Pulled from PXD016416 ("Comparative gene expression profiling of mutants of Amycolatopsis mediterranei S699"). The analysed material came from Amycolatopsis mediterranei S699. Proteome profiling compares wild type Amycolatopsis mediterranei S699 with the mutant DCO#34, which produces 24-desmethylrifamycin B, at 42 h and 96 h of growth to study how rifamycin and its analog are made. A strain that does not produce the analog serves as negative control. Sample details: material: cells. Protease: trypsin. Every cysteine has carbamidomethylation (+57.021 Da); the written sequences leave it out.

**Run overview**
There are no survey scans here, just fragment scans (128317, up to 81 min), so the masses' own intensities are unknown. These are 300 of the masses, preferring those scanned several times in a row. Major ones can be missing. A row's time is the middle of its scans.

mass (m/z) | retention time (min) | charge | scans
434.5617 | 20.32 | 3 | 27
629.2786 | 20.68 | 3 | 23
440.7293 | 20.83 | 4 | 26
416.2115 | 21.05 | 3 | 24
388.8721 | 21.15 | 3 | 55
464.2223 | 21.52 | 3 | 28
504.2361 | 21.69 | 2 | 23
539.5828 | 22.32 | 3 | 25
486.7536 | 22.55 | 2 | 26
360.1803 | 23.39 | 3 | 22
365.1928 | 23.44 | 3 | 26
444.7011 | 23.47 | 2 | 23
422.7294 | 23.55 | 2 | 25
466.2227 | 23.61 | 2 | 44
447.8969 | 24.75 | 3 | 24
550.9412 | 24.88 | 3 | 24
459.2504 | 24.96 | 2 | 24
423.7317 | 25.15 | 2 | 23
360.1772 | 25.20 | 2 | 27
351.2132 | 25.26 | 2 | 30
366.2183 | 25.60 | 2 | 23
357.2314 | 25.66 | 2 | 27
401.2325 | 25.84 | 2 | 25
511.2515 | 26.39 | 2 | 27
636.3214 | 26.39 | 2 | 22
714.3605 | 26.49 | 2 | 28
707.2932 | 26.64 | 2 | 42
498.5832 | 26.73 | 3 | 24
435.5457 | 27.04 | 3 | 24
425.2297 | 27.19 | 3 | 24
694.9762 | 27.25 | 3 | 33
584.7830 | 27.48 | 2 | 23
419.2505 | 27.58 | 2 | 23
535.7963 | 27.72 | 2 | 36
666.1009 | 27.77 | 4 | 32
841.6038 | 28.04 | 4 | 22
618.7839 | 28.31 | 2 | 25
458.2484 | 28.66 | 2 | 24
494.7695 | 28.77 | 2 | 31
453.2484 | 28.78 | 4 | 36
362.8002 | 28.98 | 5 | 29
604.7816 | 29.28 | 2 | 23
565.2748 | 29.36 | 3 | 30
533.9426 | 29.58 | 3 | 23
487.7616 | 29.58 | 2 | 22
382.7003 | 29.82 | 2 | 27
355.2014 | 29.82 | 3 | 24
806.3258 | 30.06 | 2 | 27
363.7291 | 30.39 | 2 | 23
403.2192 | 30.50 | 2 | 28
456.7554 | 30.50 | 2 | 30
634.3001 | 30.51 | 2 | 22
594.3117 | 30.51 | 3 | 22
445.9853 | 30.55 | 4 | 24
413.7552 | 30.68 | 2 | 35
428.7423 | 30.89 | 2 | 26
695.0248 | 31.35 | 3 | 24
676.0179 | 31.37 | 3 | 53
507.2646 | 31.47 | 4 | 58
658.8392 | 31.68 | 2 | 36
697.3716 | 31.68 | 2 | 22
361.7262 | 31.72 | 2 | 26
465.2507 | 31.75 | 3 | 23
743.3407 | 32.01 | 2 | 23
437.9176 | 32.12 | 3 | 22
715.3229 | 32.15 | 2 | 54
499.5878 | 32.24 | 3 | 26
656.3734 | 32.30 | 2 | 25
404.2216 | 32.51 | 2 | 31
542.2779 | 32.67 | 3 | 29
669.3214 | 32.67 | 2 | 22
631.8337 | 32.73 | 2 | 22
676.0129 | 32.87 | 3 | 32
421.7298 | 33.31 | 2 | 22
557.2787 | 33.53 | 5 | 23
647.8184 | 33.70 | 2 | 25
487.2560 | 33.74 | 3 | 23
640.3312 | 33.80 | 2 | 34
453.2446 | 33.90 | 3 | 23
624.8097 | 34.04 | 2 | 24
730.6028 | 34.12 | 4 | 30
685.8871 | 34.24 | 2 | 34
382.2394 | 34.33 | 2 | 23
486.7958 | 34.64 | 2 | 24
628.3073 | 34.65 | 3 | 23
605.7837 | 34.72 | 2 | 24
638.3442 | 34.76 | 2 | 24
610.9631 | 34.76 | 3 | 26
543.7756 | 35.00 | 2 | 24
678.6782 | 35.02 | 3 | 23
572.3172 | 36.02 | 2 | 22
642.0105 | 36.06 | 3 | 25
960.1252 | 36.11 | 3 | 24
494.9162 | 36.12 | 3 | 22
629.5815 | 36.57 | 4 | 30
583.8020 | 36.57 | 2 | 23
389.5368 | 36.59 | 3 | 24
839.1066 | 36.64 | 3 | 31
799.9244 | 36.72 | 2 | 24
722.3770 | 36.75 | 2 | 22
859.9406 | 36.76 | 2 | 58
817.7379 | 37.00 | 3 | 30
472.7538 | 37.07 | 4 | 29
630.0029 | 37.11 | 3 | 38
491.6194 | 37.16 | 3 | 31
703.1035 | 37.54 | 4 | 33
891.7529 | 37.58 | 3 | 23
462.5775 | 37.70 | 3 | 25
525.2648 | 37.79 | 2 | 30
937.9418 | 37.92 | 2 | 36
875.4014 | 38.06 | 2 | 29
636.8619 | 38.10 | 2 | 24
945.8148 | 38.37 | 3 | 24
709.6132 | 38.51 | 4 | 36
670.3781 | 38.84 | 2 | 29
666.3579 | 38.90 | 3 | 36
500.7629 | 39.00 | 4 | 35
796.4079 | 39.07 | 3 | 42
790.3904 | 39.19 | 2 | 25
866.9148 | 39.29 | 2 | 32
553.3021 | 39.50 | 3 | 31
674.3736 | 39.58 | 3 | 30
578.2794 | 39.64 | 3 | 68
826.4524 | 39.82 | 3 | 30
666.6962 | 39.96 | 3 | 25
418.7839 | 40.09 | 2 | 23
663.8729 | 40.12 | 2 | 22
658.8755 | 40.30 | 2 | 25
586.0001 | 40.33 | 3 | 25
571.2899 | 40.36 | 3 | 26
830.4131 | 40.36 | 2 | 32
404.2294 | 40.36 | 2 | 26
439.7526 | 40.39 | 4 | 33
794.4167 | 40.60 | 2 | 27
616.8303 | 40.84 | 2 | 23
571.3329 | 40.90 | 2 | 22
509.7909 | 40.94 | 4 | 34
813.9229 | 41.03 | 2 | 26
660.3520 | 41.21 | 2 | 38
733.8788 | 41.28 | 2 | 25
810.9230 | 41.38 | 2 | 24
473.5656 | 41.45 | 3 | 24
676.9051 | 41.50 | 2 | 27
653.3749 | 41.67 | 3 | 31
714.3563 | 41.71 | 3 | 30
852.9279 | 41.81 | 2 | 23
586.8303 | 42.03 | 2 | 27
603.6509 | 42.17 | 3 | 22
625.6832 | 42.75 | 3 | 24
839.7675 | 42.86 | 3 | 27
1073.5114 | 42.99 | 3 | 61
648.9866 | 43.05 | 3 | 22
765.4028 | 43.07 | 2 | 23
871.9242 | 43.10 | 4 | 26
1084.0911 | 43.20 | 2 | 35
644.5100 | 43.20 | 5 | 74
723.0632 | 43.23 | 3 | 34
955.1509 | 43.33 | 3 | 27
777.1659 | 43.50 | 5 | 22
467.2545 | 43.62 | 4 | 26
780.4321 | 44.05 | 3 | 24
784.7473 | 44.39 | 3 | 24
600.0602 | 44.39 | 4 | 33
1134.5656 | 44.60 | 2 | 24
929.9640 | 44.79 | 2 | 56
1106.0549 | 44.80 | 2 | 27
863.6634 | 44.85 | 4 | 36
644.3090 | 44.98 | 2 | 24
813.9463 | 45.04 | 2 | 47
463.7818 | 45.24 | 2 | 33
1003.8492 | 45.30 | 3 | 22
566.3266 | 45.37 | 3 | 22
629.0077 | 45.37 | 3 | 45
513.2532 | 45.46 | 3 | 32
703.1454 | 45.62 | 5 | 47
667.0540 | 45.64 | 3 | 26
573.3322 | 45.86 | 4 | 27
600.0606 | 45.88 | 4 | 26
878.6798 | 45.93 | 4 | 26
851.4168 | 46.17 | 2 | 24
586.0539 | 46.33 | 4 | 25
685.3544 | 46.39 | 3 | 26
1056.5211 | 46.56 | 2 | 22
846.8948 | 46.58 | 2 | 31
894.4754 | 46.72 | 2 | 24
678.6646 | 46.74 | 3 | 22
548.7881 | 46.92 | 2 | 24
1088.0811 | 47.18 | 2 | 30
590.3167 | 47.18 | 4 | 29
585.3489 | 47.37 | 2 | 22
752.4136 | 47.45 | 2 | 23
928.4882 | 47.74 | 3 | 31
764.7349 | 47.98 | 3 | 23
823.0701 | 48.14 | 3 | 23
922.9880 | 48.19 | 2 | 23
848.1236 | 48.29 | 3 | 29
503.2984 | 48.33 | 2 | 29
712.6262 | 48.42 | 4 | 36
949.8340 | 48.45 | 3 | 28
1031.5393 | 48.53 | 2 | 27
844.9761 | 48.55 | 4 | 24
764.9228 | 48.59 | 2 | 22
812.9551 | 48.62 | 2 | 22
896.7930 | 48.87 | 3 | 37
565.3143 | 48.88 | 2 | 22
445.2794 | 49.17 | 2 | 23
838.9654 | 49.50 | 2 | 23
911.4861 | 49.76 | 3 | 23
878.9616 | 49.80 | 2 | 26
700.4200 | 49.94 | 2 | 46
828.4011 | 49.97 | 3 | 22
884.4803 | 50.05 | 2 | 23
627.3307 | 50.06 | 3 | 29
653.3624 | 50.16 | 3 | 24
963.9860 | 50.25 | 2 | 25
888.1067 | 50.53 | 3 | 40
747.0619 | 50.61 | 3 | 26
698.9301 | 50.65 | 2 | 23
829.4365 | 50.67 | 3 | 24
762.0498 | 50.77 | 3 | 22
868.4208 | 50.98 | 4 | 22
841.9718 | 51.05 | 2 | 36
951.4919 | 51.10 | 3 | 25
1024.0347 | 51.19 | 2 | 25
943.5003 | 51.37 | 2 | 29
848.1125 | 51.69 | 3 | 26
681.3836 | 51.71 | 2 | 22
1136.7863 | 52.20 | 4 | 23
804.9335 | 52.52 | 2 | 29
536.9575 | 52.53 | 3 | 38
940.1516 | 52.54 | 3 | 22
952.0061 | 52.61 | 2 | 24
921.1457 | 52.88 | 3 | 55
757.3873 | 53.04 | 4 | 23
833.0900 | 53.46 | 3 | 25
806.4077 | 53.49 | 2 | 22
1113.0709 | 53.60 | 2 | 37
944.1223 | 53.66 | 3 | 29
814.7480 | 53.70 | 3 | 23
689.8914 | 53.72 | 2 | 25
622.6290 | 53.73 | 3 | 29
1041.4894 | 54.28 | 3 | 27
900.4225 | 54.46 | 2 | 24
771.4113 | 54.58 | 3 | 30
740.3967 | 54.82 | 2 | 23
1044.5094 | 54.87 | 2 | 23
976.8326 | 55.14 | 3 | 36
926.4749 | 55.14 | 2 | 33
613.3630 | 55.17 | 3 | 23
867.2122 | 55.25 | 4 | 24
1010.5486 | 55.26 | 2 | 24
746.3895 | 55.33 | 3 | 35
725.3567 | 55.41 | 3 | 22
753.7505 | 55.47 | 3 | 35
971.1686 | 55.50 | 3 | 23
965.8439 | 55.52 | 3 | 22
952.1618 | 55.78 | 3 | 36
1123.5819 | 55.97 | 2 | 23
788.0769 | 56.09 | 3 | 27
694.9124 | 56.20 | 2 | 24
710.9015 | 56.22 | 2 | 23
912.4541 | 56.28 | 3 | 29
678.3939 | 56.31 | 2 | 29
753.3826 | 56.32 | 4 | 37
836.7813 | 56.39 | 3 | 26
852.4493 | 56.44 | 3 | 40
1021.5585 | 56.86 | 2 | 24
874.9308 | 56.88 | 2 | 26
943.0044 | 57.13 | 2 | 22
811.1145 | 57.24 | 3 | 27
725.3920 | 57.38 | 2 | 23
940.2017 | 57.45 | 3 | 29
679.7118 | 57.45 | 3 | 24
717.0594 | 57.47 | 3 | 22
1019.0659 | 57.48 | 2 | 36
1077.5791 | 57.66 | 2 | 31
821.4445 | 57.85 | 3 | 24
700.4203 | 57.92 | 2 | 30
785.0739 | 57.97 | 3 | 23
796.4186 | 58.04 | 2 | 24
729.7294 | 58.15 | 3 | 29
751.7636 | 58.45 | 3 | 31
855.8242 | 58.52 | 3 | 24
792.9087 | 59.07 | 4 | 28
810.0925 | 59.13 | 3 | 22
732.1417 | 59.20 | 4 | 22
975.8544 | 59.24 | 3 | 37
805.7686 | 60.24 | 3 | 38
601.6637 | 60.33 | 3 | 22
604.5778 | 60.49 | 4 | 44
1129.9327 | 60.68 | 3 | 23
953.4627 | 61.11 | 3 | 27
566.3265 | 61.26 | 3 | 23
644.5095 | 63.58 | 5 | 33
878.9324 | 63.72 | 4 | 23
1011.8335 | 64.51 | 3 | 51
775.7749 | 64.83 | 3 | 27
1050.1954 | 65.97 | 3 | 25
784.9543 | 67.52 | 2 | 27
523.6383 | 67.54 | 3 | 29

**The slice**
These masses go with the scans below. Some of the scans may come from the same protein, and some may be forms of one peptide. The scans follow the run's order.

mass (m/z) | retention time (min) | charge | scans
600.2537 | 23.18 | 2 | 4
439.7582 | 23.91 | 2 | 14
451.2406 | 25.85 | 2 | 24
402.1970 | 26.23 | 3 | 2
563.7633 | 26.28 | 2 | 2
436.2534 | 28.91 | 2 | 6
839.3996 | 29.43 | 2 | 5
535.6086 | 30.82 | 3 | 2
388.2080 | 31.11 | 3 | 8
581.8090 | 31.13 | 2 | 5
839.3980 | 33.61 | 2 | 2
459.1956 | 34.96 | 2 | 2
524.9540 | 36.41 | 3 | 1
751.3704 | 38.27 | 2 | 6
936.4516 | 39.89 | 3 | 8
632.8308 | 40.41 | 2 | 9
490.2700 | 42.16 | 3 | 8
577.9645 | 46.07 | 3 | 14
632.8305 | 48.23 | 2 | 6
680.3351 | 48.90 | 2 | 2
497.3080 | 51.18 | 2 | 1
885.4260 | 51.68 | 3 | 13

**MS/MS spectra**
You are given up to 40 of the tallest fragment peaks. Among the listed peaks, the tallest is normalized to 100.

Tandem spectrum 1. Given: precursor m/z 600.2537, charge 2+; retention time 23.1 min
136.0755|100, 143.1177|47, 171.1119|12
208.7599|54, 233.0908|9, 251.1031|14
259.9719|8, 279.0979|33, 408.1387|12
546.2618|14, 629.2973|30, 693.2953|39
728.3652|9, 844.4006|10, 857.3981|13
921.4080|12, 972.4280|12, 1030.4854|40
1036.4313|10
Best candidate: YDEVM[Oxidation]NEQR
Posterior probability: 99%
Ions assigned: 136.0755: Imm-Y | 251.1031: a2 | 279.0979: b2 | 408.1387: b3 | 546.2618: y4 | 629.2973: y5-CH4SO | 693.2953: y5 | 728.3652: y6-CH4SO | 921.4080: y7 | 1036.4313: y8

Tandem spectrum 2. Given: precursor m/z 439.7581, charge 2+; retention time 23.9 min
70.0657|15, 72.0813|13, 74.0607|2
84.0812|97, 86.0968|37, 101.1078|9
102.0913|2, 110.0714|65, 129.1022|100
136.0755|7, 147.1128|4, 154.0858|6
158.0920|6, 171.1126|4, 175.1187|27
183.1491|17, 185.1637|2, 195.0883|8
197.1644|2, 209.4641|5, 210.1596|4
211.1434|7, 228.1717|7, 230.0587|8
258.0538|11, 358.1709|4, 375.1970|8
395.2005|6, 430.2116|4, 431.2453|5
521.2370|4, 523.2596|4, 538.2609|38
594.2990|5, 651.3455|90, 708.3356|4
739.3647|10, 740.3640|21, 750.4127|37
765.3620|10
Best candidate: KVIYAER
Posterior probability: 99%
Ions assigned: 72.0813: Imm-V | 84.0812: Imm-K-NH3 | 86.0968: Imm-L/I | 101.1078: a1 | 136.0755: Imm-Y | 158.0920: y1-NH3 | 175.1187: y1 | 210.1596: b2-H2O | 211.1434: b2-NH3 | 228.1717: b2 | 358.1709: y3-NH3 | 375.1970: y3 | 431.2453: prec-NH3^2 | 521.2370: y4-NH3 | 538.2609: y4 | 651.3455: y5 | 750.4127: y6

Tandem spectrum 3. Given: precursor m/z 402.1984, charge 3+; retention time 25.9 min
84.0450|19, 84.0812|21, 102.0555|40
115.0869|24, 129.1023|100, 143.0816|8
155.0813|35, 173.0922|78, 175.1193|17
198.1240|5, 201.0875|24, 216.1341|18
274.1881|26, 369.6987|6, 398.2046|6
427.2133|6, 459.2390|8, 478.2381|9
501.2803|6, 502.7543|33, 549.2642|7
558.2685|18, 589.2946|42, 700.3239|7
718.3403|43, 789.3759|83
Best candidate: AESKAEGEEVR
Posterior probability: 99%
Ions assigned: 84.0450: Imm-E-H2O | 84.0812: Imm-K-NH3 | 102.0555: Imm-E | 173.0922: a2 | 175.1193: y1 | 198.1240: int(SK-H2O) | 201.0875: b2 | 216.1341: int(SK) | 274.1881: y2 | 398.2046: b4-H2O | 459.2390: y8^2 | 502.7543: y9^2 | 558.2685: y10-H2O^2 | 589.2946: y5 | 700.3239: y6-H2O | 718.3403: y6 | 789.3759: y7

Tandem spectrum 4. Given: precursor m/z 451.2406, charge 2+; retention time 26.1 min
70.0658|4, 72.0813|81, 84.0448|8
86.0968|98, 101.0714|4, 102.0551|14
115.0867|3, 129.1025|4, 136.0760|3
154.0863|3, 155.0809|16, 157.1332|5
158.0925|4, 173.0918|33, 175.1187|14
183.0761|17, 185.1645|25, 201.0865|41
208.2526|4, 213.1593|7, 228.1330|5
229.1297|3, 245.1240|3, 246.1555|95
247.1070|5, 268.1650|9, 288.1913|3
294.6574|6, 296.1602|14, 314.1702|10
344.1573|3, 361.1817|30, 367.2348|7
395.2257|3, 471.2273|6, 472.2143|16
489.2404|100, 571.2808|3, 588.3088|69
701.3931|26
Best candidate: EALVQDAR
Posterior probability: 99%
Ions assigned: 72.0813: Imm-V | 84.0448: Imm-E-H2O | 86.0968: Imm-L/I | 101.0714: Imm-Q | 102.0551: a1 | 158.0925: y1-NH3 | 173.0918: a2 | 175.1187: y1 | 183.0761: b2-H2O | 185.1645: int(LV-CO) | 201.0865: b2 | 213.1593: int(LV) | 228.1330: int(VQ) | 229.1297: y2-NH3 | 245.1240: y4^2 | 246.1555: y2 | 294.6574: y5^2 | 296.1602: b3-H2O | 314.1702: b3 | 344.1573: y3-NH3 | 361.1817: y3 | 395.2257: b4-H2O | 471.2273: y4-H2O | 472.2143: y4-NH3 | 489.2404: y4 | 571.2808: y5-NH3 | 588.3088: y5 | 701.3931: y6

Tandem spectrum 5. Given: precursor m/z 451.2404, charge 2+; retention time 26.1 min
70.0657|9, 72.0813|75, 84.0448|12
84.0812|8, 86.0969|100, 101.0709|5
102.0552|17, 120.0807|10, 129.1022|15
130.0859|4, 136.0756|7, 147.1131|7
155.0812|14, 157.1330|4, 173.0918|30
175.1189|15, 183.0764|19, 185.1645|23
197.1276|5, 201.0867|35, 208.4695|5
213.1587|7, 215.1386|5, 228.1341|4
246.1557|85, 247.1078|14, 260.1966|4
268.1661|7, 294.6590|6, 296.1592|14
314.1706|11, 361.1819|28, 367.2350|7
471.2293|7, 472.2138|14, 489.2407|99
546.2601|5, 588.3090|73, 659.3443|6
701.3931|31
Same precursor as scan 4 and at about the same time. Shared peaks include scan 4's b3, y1, y2, y3, y4, y5, y5^2 and y6.
Best candidate: EALVQDAR
Posterior probability: 99%
Ions assigned: 72.0813: Imm-V | 84.0448: Imm-E-H2O | 86.0969: Imm-L/I | 101.0709: Imm-Q | 102.0552: a1 | 173.0918: a2 | 175.1189: y1 | 183.0764: b2-H2O | 185.1645: int(LV-CO) | 201.0867: b2 | 213.1587: int(LV) | 228.1341: int(VQ) | 246.1557: y2 | 294.6590: y5^2 | 296.1592: b3-H2O | 314.1706: b3 | 361.1819: y3 | 471.2293: y4-H2O | 472.2138: y4-NH3 | 489.2407: y4 | 588.3090: y5 | 701.3931: y6

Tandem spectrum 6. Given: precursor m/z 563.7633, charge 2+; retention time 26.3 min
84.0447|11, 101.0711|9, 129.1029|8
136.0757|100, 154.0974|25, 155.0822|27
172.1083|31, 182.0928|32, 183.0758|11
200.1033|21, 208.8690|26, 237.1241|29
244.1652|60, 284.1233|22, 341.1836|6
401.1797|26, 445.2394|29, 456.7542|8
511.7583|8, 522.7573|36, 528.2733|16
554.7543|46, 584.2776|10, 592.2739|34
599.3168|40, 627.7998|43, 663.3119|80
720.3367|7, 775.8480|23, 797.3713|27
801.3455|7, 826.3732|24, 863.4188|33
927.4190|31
Best candidate: AQTANEEHAR
Posterior probability: 30%
Ions assigned: 84.0447: Imm-E-H2O | 101.0711: Imm-Q | 172.1083: a2 | 182.0928: b2-H2O | 183.0758: b2-NH3 | 200.1033: b2 | 284.1233: b3-NH3 | 554.7543: prec-H2O^2 | 826.3732: y7 | 927.4190: y8

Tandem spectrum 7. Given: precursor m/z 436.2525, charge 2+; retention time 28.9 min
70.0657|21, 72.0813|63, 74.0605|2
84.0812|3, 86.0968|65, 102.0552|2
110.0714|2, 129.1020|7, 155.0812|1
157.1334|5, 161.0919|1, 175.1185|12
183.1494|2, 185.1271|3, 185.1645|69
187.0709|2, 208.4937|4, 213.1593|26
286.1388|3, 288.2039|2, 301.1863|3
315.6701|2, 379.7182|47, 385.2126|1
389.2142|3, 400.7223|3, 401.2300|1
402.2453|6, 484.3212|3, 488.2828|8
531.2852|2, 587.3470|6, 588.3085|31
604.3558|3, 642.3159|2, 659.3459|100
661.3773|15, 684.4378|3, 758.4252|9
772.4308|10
Best candidate: VLAGENLR
Posterior probability: 99%
Ions assigned: 72.0813: Imm-V | 86.0968: Imm-L/I | 102.0552: Imm-E | 157.1334: int(LA-CO) | 175.1185: y1 | 185.1271: int(LA) | 185.1645: a2 | 187.0709: int(GE) | 213.1593: b2 | 288.2039: y2 | 402.2453: y3 | 531.2852: y4 | 588.3085: y5 | 642.3159: y6-NH3 | 659.3459: y6 | 772.4308: y7

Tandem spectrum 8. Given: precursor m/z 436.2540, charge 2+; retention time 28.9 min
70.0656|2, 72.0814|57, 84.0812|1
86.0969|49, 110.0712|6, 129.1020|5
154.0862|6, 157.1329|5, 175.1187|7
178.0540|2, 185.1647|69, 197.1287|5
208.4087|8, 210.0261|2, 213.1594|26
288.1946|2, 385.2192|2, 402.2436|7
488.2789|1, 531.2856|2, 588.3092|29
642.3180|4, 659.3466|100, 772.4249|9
Same precursor as scan 7 and at about the same time. The peaks in common include scan 7's b2, y1, y3, y4, y5, y6 and y7.
Best candidate: VLAGENLR
Posterior probability: 99%
Ions assigned: 72.0814: Imm-V | 86.0969: Imm-L/I | 175.1187: y1 | 185.1647: a2 | 213.1594: b2 | 385.2192: y3-NH3 | 402.2436: y3 | 531.2856: y4 | 588.3092: y5 | 642.3180: y6-NH3 | 659.3466: y6 | 772.4249: y7

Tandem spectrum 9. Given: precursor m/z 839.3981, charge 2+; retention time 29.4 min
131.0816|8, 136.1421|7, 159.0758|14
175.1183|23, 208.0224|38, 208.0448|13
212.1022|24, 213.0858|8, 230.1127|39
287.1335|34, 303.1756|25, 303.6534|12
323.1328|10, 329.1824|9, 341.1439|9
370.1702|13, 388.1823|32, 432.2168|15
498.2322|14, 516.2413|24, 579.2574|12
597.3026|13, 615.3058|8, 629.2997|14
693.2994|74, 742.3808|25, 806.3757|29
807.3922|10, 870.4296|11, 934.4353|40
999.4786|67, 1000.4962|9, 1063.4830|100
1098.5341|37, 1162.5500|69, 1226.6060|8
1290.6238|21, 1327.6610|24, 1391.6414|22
Best candidate: SAQTQVEQINM[Oxidation]EQR
Posterior probability: 99%
Ions assigned: 131.0816: a2 | 159.0758: b2 | 175.1183: y1 | 212.1022: int(QT-H2O) | 230.1127: int(QT) | 287.1335: b3 | 303.1756: y2 | 329.1824: int(TQV) | 370.1702: b4-H2O | 388.1823: b4 | 432.2168: y3 | 498.2322: b5-H2O | 516.2413: b5 | 579.2574: y4 | 597.3026: b6-H2O | 615.3058: b6 | 629.2997: y5-CH4SO | 693.2994: y5 | 742.3808: y6-CH4SO | 806.3757: y6 | 807.3922: prec-CH4SO^2 | 934.4353: y7 | 999.4786: y8-CH4SO | 1063.4830: y8 | 1162.5500: y9 | 1226.6060: y10-CH4SO | 1290.6238: y10 | 1327.6610: y11-CH4SO | 1391.6414: y11

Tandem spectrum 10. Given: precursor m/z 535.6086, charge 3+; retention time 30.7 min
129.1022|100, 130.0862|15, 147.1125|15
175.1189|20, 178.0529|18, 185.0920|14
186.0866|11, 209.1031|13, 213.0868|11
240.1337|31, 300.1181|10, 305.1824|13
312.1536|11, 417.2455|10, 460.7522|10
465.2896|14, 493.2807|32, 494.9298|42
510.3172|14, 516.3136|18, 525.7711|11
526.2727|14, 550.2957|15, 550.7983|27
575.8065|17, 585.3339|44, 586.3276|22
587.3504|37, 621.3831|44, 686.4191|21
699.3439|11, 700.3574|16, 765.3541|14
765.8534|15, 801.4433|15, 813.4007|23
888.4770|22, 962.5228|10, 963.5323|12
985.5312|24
Best candidate: unassigned

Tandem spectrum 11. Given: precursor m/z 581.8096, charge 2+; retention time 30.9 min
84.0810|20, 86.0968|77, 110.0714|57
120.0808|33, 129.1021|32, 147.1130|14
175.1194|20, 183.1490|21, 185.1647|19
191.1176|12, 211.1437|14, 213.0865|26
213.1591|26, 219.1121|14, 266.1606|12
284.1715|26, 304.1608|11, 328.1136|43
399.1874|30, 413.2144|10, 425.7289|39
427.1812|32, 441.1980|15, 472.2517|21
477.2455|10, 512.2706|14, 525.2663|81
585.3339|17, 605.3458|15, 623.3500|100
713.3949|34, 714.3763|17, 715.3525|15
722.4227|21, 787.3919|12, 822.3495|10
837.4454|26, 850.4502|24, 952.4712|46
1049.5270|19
Best candidate: LPDDVPIEHK
Posterior probability: 99%
Ions assigned: 84.0810: Imm-K-NH3 | 86.0968: Imm-L/I | 110.0714: Imm-H | 129.1021: y1-H2O | 147.1130: y1 | 183.1490: a2 | 211.1437: b2 | 213.0865: int(PD) | 266.1606: y2-H2O | 284.1715: y2 | 328.1136: int(PDD) | 413.2144: y3 | 427.1812: int(PDDV) | 441.1980: b4 | 477.2455: int(PIEH) | 525.2663: y9^2 | 605.3458: y5-H2O | 623.3500: y5 | 722.4227: y6 | 837.4454: y7 | 952.4712: y8 | 1049.5270: y9

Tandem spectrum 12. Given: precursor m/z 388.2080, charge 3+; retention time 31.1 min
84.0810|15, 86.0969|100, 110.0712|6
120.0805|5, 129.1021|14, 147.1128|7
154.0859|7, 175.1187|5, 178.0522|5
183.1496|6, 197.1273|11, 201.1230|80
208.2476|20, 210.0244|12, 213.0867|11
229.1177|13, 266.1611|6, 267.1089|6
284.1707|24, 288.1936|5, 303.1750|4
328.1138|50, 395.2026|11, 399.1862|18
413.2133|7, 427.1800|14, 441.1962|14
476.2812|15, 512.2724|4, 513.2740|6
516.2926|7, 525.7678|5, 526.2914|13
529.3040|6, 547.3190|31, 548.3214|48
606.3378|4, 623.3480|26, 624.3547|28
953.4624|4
The same neutral mass as scan 11, at another charge and at about the same time. The peaks in common include scan 11's b4, y1, y2, y3 and y5.
Best candidate: LPDDVPIEHK
Posterior probability: 99%
Ions assigned: 84.0810: Imm-K-NH3 | 86.0969: Imm-L/I | 110.0712: Imm-H | 129.1021: y1-H2O | 147.1128: y1 | 183.1496: a2 | 266.1611: y2-H2O | 284.1707: y2 | 303.1750: y5-H2O^2 | 328.1138: int(PDD) | 395.2026: y3-H2O | 413.2133: y3 | 427.1800: int(PDDV) | 441.1962: b4 | 526.2914: y4 | 623.3480: y5

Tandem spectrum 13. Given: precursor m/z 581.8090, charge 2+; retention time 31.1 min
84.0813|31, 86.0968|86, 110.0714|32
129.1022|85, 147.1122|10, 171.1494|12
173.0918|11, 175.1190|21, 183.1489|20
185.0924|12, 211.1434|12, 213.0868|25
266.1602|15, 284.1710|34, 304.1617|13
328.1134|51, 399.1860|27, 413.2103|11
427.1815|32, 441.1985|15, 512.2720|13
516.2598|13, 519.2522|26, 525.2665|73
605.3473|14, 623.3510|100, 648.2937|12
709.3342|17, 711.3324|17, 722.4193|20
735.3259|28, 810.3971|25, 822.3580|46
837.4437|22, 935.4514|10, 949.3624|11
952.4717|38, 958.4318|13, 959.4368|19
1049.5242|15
Same precursor as scan 11 and at about the same time. Recurring here: scan 11's y2, y3, y5, y6, y7, y8, y9 and y9^2.
Best candidate: LPDDVPIEHK
Posterior probability: 99%
Ions assigned: 84.0813: Imm-K-NH3 | 86.0968: Imm-L/I | 110.0714: Imm-H | 129.1022: y1-H2O | 147.1122: y1 | 183.1489: a2 | 185.0924: int(PD-CO) | 211.1434: b2 | 213.0868: int(PD) | 266.1602: y2-H2O | 284.1710: y2 | 328.1134: int(PDD) | 413.2103: y3 | 427.1815: int(PDDV) | 441.1985: b4 | 516.2598: y9-H2O^2 | 525.2665: y9^2 | 623.3510: y5 | 722.4193: y6 | 837.4437: y7 | 935.4514: y8-NH3 | 952.4717: y8 | 1049.5242: y9

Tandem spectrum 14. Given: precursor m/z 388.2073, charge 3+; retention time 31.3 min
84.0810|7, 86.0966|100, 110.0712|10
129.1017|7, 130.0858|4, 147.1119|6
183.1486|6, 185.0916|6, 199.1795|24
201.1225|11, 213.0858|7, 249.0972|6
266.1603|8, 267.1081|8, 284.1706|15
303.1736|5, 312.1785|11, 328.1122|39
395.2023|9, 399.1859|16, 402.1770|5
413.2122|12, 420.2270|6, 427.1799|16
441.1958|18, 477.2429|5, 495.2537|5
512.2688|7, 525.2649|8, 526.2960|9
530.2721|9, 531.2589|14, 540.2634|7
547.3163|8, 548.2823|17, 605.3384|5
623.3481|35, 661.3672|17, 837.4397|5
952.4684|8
The same precursor as scan 12 and at about the same time. The peaks in common include that scan's b4, y1, y2, y3, y4 and y5.
Best candidate: LPDDVPIEHK
Posterior probability: 99%
Ions assigned: 84.0810: Imm-K-NH3 | 86.0966: Imm-L/I | 110.0712: Imm-H | 129.1017: y1-H2O | 130.0858: y1-NH3 | 147.1119: y1 | 183.1486: a2 | 185.0916: int(PD-CO) | 213.0858: int(PD) | 249.0972: int(EH-H2O) | 266.1603: y2-H2O | 267.1081: int(EH) | 284.1706: y2 | 303.1736: y5-H2O^2 | 312.1785: y5^2 | 328.1122: int(PDD) | 395.2023: y3-H2O | 413.2122: y3 | 427.1799: int(PDDV) | 441.1958: b4 | 477.2429: int(PIEH) | 512.2688: a5 | 525.2649: y9^2 | 526.2960: y4 | 540.2634: b5 | 605.3384: y5-H2O | 623.3481: y5 | 837.4397: y7 | 952.4684: y8

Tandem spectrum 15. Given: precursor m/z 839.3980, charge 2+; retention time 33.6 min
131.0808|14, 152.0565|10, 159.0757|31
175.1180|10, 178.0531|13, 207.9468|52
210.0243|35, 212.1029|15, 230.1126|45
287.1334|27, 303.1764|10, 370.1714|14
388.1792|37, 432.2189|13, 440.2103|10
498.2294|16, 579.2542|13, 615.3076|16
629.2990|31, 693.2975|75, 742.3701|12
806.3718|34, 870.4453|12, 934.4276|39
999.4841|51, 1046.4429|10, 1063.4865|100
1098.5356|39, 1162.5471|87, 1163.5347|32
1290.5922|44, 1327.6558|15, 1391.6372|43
The same precursor as scan 9, but 4 min later. Shared peaks include scan 9's y3, y4, y5, y6, y7, y8, y9 and y11.
Best candidate: SAQTQVEQINM[Oxidation]EQR
Posterior probability: 99%
Ions assigned: 131.0808: a2 | 159.0757: b2 | 175.1180: y1 | 212.1029: int(QT-H2O) | 230.1126: int(QT) | 287.1334: b3 | 303.1764: y2 | 370.1714: b4-H2O | 388.1792: b4 | 432.2189: y3 | 498.2294: b5-H2O | 579.2542: y4 | 615.3076: b6 | 629.2990: y5-CH4SO | 693.2975: y5 | 806.3718: y6 | 934.4276: y7 | 999.4841: y8-CH4SO | 1046.4429: y8-NH3 | 1063.4865: y8 | 1162.5471: y9 | 1290.5922: y10 | 1327.6558: y11-CH4SO | 1391.6372: y11

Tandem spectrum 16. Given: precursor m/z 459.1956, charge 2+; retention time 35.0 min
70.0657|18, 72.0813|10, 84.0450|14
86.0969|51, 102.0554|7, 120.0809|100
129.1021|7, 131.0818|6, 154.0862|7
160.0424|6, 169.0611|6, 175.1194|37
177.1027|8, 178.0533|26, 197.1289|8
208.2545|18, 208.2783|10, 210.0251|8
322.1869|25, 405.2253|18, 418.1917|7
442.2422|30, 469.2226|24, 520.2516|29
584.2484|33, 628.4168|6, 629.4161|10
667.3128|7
Best candidate: EGFDM[Oxidation]FR
Posterior probability: 99%
Ions assigned: 84.0450: Imm-E-H2O | 102.0554: a1 | 120.0809: Imm-F | 169.0611: b2-H2O | 175.1194: y1 | 322.1869: y2 | 405.2253: y3-CH4SO | 469.2226: y3 | 520.2516: y4-CH4SO | 584.2484: y4

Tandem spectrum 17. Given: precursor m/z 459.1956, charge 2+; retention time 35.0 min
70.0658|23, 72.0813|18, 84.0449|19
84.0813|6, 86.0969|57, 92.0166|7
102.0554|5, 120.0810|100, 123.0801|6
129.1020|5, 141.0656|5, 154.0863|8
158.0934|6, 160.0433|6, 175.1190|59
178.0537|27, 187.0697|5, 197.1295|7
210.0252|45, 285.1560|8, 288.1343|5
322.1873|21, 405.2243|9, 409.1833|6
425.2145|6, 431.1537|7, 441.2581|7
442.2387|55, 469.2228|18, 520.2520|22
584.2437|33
Same precursor as scan 16 and at about the same time. The peaks in common include that scan's y1, y2, y3 and y4.
Best candidate: EGFDM[Oxidation]FR
Posterior probability: 99%
Ions assigned: 84.0449: Imm-E-H2O | 102.0554: a1 | 120.0810: Imm-F | 158.0934: y1-NH3 | 175.1190: y1 | 187.0697: b2 | 322.1873: y2 | 405.2243: y3-CH4SO | 431.1537: b4-H2O | 469.2228: y3 | 520.2520: y4-CH4SO | 584.2437: y4

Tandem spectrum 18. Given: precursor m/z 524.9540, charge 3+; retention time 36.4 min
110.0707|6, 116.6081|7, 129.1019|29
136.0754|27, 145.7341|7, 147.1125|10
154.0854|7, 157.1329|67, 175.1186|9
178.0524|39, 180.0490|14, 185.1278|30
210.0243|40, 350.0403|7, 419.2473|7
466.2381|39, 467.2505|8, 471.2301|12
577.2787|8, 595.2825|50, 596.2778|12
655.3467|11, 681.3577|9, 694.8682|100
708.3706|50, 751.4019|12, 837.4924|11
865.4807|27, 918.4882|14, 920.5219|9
Best candidate: ALAQRDPLIEYQR
Posterior probability: 99%
Ions assigned: 136.0754: Imm-Y | 157.1329: a2 | 175.1186: y1 | 185.1278: b2 | 466.2381: y3 | 471.2301: int(AQRD) | 577.2787: y4-H2O | 595.2825: y4 | 655.3467: b6 | 694.8682: y11^2 | 708.3706: y5 | 751.4019: y12^2 | 837.4924: a8 | 865.4807: b8 | 918.4882: y7

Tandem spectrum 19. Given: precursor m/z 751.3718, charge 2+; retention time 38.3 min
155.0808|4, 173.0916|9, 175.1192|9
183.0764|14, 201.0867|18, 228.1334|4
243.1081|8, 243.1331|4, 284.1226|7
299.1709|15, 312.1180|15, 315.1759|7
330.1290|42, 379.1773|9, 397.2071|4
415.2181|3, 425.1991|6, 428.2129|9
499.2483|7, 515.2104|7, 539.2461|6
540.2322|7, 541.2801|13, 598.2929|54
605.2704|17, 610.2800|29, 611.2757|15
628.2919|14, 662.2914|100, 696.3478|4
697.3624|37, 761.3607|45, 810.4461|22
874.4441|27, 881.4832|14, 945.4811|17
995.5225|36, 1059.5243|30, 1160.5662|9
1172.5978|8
Best candidate: EAEINALVGPEGM[Oxidation]R
Posterior probability: 99%
Ions assigned: 155.0808: int(GP) | 173.0916: a2 | 175.1192: y1 | 183.0764: b2-H2O | 201.0867: b2 | 228.1334: int(IN) | 243.1331: int(EI) | 284.1226: int(GPE) | 299.1709: int(INA) | 312.1180: b3-H2O | 315.1759: y3-CH4SO | 330.1290: b3 | 379.1773: y3 | 425.1991: b4-H2O | 428.2129: int(AEIN) | 539.2461: b5-H2O | 540.2322: b5-NH3 | 598.2929: y6-CH4SO | 605.2704: y5 | 610.2800: b6-H2O | 628.2919: b6 | 662.2914: y6 | 697.3624: y7-CH4SO | 761.3607: y7 | 810.4461: y8-CH4SO | 874.4441: y8 | 881.4832: y9-CH4SO | 945.4811: y9 | 995.5225: y10-CH4SO | 1059.5243: y10 | 1172.5978: y11

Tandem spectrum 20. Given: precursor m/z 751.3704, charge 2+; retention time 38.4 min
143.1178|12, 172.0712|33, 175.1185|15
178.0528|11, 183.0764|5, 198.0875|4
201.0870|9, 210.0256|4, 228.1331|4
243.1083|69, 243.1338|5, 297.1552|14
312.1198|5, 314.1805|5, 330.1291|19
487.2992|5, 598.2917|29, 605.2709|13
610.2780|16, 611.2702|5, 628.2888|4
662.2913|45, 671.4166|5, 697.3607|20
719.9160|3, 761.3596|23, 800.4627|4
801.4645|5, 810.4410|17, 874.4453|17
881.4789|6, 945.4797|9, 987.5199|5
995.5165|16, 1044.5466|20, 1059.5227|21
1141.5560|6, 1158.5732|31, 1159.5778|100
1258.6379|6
Same precursor as scan 19 and at about the same time. The peaks in common include scan 19's b6, y1, y5, y6, y7, y8, y9 and y10.
Best candidate: EAEINALVGPEGM[Oxidation]R
Posterior probability: 99%
Ions assigned: 175.1185: y1 | 183.0764: b2-H2O | 201.0870: b2 | 312.1198: b3-H2O | 330.1291: b3 | 598.2917: y6-CH4SO | 605.2709: y5 | 610.2780: b6-H2O | 611.2702: b6-NH3 | 628.2888: b6 | 662.2913: y6 | 697.3607: y7-CH4SO | 761.3596: y7 | 810.4410: y8-CH4SO | 874.4453: y8 | 881.4789: y9-CH4SO | 945.4797: y9 | 1059.5227: y10
Looks chimeric with: GNAVDGGEEAIQALR (2+), giving 172.0712: b2 | 243.1083: b3 | 487.2992: y4 | 671.4166: y6 | 800.4627: y7 | 1158.5732: y11

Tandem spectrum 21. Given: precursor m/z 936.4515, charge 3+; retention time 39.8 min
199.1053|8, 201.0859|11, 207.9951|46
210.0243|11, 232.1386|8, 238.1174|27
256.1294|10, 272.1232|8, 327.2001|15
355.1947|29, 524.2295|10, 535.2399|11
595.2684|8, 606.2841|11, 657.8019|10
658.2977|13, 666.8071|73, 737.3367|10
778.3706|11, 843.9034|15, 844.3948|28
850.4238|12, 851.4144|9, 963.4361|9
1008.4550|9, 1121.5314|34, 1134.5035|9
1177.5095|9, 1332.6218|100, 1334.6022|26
Best candidate: AEAPPAEEAAALPTGVPTGNGQTAASSEGR
Posterior probability: 90%
Ions assigned: 199.1053: int(PT) | 201.0859: b2 | 232.1386: y2 | 238.1174: int(PTG-H2O) | 256.1294: int(PTG) | 272.1232: b3 | 327.2001: int(AAAL) | 355.1947: int(PTGV) | 524.2295: int(PPAEE) | 535.2399: y5 | 595.2684: int(PPAEEA) | 606.2841: y6 | 657.8019: y14-H2O^2 | 658.2977: y14-NH3^2 | 666.8071: y14^2 | 778.3706: y8 | 843.9034: y18^2 | 963.4361: y10 | 1008.4550: b11 | 1121.5314: b12 | 1134.5035: y12 | 1332.6218: y14

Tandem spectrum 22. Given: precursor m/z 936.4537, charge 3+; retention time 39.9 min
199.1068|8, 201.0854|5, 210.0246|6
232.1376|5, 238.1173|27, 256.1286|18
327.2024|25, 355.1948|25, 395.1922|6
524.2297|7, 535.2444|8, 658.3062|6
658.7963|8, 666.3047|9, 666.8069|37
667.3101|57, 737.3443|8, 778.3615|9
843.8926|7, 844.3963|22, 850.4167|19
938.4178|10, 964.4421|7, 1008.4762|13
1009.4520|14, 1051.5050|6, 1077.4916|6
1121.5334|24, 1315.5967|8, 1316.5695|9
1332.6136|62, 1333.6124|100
The same precursor as scan 21 and at about the same time. Shared peaks include that scan's b11, b12, y2, y5, y8, y14, y14^2 and y18^2.
Best candidate: AEAPPAEEAAALPTGVPTGNGQTAASSEGR
Posterior probability: 90%
Ions assigned: 201.0854: b2 | 232.1376: y2 | 238.1173: int(PTG-H2O) | 256.1286: int(PTG) | 327.2024: int(AAAL) | 355.1948: int(PTGV) | 395.1922: int(EAPP) | 524.2297: int(PPAEE) | 535.2444: y5 | 658.3062: y14-NH3^2 | 666.3047: b7 | 666.8069: y14^2 | 667.3101: y14^2+i | 778.3615: y8 | 843.8926: y18^2 | 1008.4762: b11 | 1077.4916: y11 | 1121.5334: b12 | 1315.5967: y14-NH3 | 1332.6136: y14 | 1333.6124: y14+i

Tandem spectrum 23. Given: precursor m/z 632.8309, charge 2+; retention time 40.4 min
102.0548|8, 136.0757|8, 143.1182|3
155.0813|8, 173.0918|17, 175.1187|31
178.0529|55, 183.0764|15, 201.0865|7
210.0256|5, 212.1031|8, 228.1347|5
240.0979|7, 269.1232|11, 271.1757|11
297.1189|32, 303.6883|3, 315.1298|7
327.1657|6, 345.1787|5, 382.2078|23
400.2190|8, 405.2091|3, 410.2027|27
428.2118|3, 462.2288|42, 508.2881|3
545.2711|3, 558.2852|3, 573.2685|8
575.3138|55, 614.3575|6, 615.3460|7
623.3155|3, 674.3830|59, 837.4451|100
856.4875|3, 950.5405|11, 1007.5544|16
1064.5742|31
Best candidate: EAGGLYVLGTER
Posterior probability: 99%
Ions assigned: 102.0548: a1 | 136.0757: Imm-Y | 173.0918: a2 | 175.1187: y1 | 183.0764: b2-H2O | 201.0865: b2 | 228.1347: int(GGL) | 240.0979: b3-H2O | 297.1189: b4-H2O | 315.1298: b4 | 400.2190: a5 | 405.2091: y3 | 410.2027: b5-H2O | 428.2118: b5 | 462.2288: y4 | 558.2852: y5-NH3 | 573.2685: b6-H2O | 575.3138: y5 | 674.3830: y6 | 837.4451: y7 | 1007.5544: y9 | 1064.5742: y10

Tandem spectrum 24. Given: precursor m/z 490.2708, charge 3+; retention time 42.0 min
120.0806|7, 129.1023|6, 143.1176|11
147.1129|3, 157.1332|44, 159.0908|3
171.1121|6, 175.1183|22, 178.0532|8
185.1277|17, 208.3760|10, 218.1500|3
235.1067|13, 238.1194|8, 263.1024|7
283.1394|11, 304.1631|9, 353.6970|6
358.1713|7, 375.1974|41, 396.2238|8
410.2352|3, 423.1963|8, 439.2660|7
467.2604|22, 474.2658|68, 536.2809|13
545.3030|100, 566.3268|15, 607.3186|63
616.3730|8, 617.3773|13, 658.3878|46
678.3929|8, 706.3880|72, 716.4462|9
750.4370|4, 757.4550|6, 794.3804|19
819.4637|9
Best candidate: unidentified

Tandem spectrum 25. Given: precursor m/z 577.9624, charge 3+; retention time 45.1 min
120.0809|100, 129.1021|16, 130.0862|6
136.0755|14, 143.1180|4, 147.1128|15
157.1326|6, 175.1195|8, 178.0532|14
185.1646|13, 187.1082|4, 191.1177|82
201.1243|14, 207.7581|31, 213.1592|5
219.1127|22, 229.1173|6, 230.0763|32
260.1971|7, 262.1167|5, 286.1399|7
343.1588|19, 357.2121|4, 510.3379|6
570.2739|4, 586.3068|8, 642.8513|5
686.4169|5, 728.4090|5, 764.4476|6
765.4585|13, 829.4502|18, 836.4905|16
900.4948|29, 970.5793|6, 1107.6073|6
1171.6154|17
Best candidate: no confident match

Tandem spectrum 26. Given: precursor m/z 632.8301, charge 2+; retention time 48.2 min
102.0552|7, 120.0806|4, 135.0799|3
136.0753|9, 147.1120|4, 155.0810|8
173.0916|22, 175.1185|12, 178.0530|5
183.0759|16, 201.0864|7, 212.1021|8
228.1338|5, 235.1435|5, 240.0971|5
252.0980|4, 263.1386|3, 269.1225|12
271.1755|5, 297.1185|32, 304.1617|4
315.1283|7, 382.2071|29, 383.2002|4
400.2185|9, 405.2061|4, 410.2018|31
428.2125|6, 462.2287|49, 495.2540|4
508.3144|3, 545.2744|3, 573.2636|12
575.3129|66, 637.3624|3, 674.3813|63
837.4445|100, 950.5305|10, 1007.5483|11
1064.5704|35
The same precursor as scan 23, but 8 min later. The peaks in common include scan 23's y1, y3, y4, y5, y6, y7, y9 and y10.
Best candidate: EAGGLYVLGTER
Posterior probability: 99%
Ions assigned: 102.0552: a1 | 136.0753: Imm-Y | 173.0916: a2 | 175.1185: y1 | 183.0759: b2-H2O | 201.0864: b2 | 228.1338: int(GGL) | 235.1435: int(YV-CO) | 240.0971: b3-H2O | 263.1386: int(YV) | 297.1185: b4-H2O | 304.1617: y2 | 315.1283: b4 | 400.2185: a5 | 405.2061: y3 | 410.2018: b5-H2O | 428.2125: b5 | 462.2287: y4 | 573.2636: b6-H2O | 575.3129: y5 | 674.3813: y6 | 837.4445: y7 | 950.5305: y8 | 1007.5483: y9 | 1064.5704: y10

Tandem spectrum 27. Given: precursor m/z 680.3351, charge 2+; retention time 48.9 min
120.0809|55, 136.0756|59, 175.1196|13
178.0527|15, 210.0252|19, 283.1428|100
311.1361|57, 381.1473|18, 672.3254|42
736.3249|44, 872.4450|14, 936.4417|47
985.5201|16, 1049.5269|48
Best candidate: FYLSLGDELM[Oxidation]R
Posterior probability: 90%
Ions assigned: 120.0809: Imm-F | 136.0756: Imm-Y | 175.1196: y1 | 283.1428: a2 | 311.1361: b2 | 672.3254: y6-CH4SO | 736.3249: y6 | 872.4450: y8-CH4SO | 936.4417: y8 | 1049.5269: y9

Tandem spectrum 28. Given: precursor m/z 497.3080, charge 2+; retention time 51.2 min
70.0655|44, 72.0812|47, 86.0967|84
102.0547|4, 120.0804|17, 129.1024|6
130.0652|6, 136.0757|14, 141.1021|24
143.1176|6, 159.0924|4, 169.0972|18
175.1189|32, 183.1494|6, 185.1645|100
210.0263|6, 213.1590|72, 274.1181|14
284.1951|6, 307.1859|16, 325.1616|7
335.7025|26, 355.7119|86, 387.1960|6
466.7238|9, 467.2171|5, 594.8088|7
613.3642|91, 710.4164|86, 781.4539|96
Best candidate: LVAPPLLDR
Posterior probability: 99%
Ions assigned: 70.0655: Imm-P | 72.0812: Imm-V | 86.0967: Imm-L/I | 141.1021: int(AP-CO) | 169.0972: int(AP) | 175.1189: y1 | 185.1645: a2 | 213.1590: b2 | 284.1951: b3 | 307.1859: y5^2 | 355.7119: y6^2 | 613.3642: y5 | 710.4164: y6 | 781.4539: y7

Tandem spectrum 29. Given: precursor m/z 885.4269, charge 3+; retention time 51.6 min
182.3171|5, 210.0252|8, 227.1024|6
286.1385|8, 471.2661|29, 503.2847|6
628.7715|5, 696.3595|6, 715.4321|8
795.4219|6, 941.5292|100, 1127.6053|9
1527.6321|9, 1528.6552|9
Best candidate: GLDPVEHSEEYEAAWPEVLEQVK
Posterior probability: 90%
Ions assigned: 227.1024: int(PE) | 286.1385: b3 | 471.2661: y8^2 | 503.2847: y4 | 628.7715: b11^2 | 715.4321: y6 | 941.5292: y8 | 1127.6053: y9

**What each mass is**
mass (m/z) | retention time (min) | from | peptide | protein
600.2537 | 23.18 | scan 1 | YDEVM[Oxidation]NEQR | secA
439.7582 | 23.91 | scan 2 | KVIYAER | secA
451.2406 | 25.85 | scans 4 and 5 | EALVQDAR | secA
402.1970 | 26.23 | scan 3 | AESKAEGEEVR | secA
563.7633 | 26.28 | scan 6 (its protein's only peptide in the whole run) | AQTANEEHAR (only a guess) | histidine kinase (A0A9R0NUN0), if the peptide is right (rests on one peptide)
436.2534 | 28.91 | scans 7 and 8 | VLAGENLR | secA
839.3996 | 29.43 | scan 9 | SAQTQVEQINM[Oxidation]EQR | secA
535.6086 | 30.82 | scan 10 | no label | -
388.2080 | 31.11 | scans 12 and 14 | LPDDVPIEHK | secA
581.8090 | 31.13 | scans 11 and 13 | LPDDVPIEHK | secA
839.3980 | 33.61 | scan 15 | SAQTQVEQINM[Oxidation]EQR | secA
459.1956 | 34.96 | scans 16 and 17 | EGFDM[Oxidation]FR | secA
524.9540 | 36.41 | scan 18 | ALAQRDPLIEYQR | secA
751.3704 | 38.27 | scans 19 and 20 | EAEINALVGPEGM[Oxidation]R | secA
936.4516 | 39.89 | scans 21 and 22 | AEAPPAEEAAALPTGVPTGNGQTAASSEGR | secA
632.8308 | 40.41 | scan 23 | EAGGLYVLGTER | secA
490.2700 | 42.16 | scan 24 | no label | -
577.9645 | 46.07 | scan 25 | no label | -
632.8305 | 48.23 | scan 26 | EAGGLYVLGTER | secA
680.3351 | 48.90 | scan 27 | FYLSLGDELM[Oxidation]R | secA
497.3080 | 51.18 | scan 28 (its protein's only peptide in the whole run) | LVAPPLLDR | Anti-anti-sigma factor (A0A9R0UBA6) (rests on one peptide)
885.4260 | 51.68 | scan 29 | GLDPVEHSEEYEAAWPEVLEQVK | secA

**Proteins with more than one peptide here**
- Scans 1, 2, 3, 4, 5, 7, 8, 9, 11, 12, 13, 14, 15, 16, 17, 18, 19, 20, 21, 22, 23, 26, 27 and 29: 14 peptides of Protein translocase subunit SecA (secA, A0A9R0UD92). These scans cover residues 530-575, 600-610, 626-635, 643-656, 662-677, 680-687, 749-756, 763-776, 809-828 and 850-879 of its 964 residues.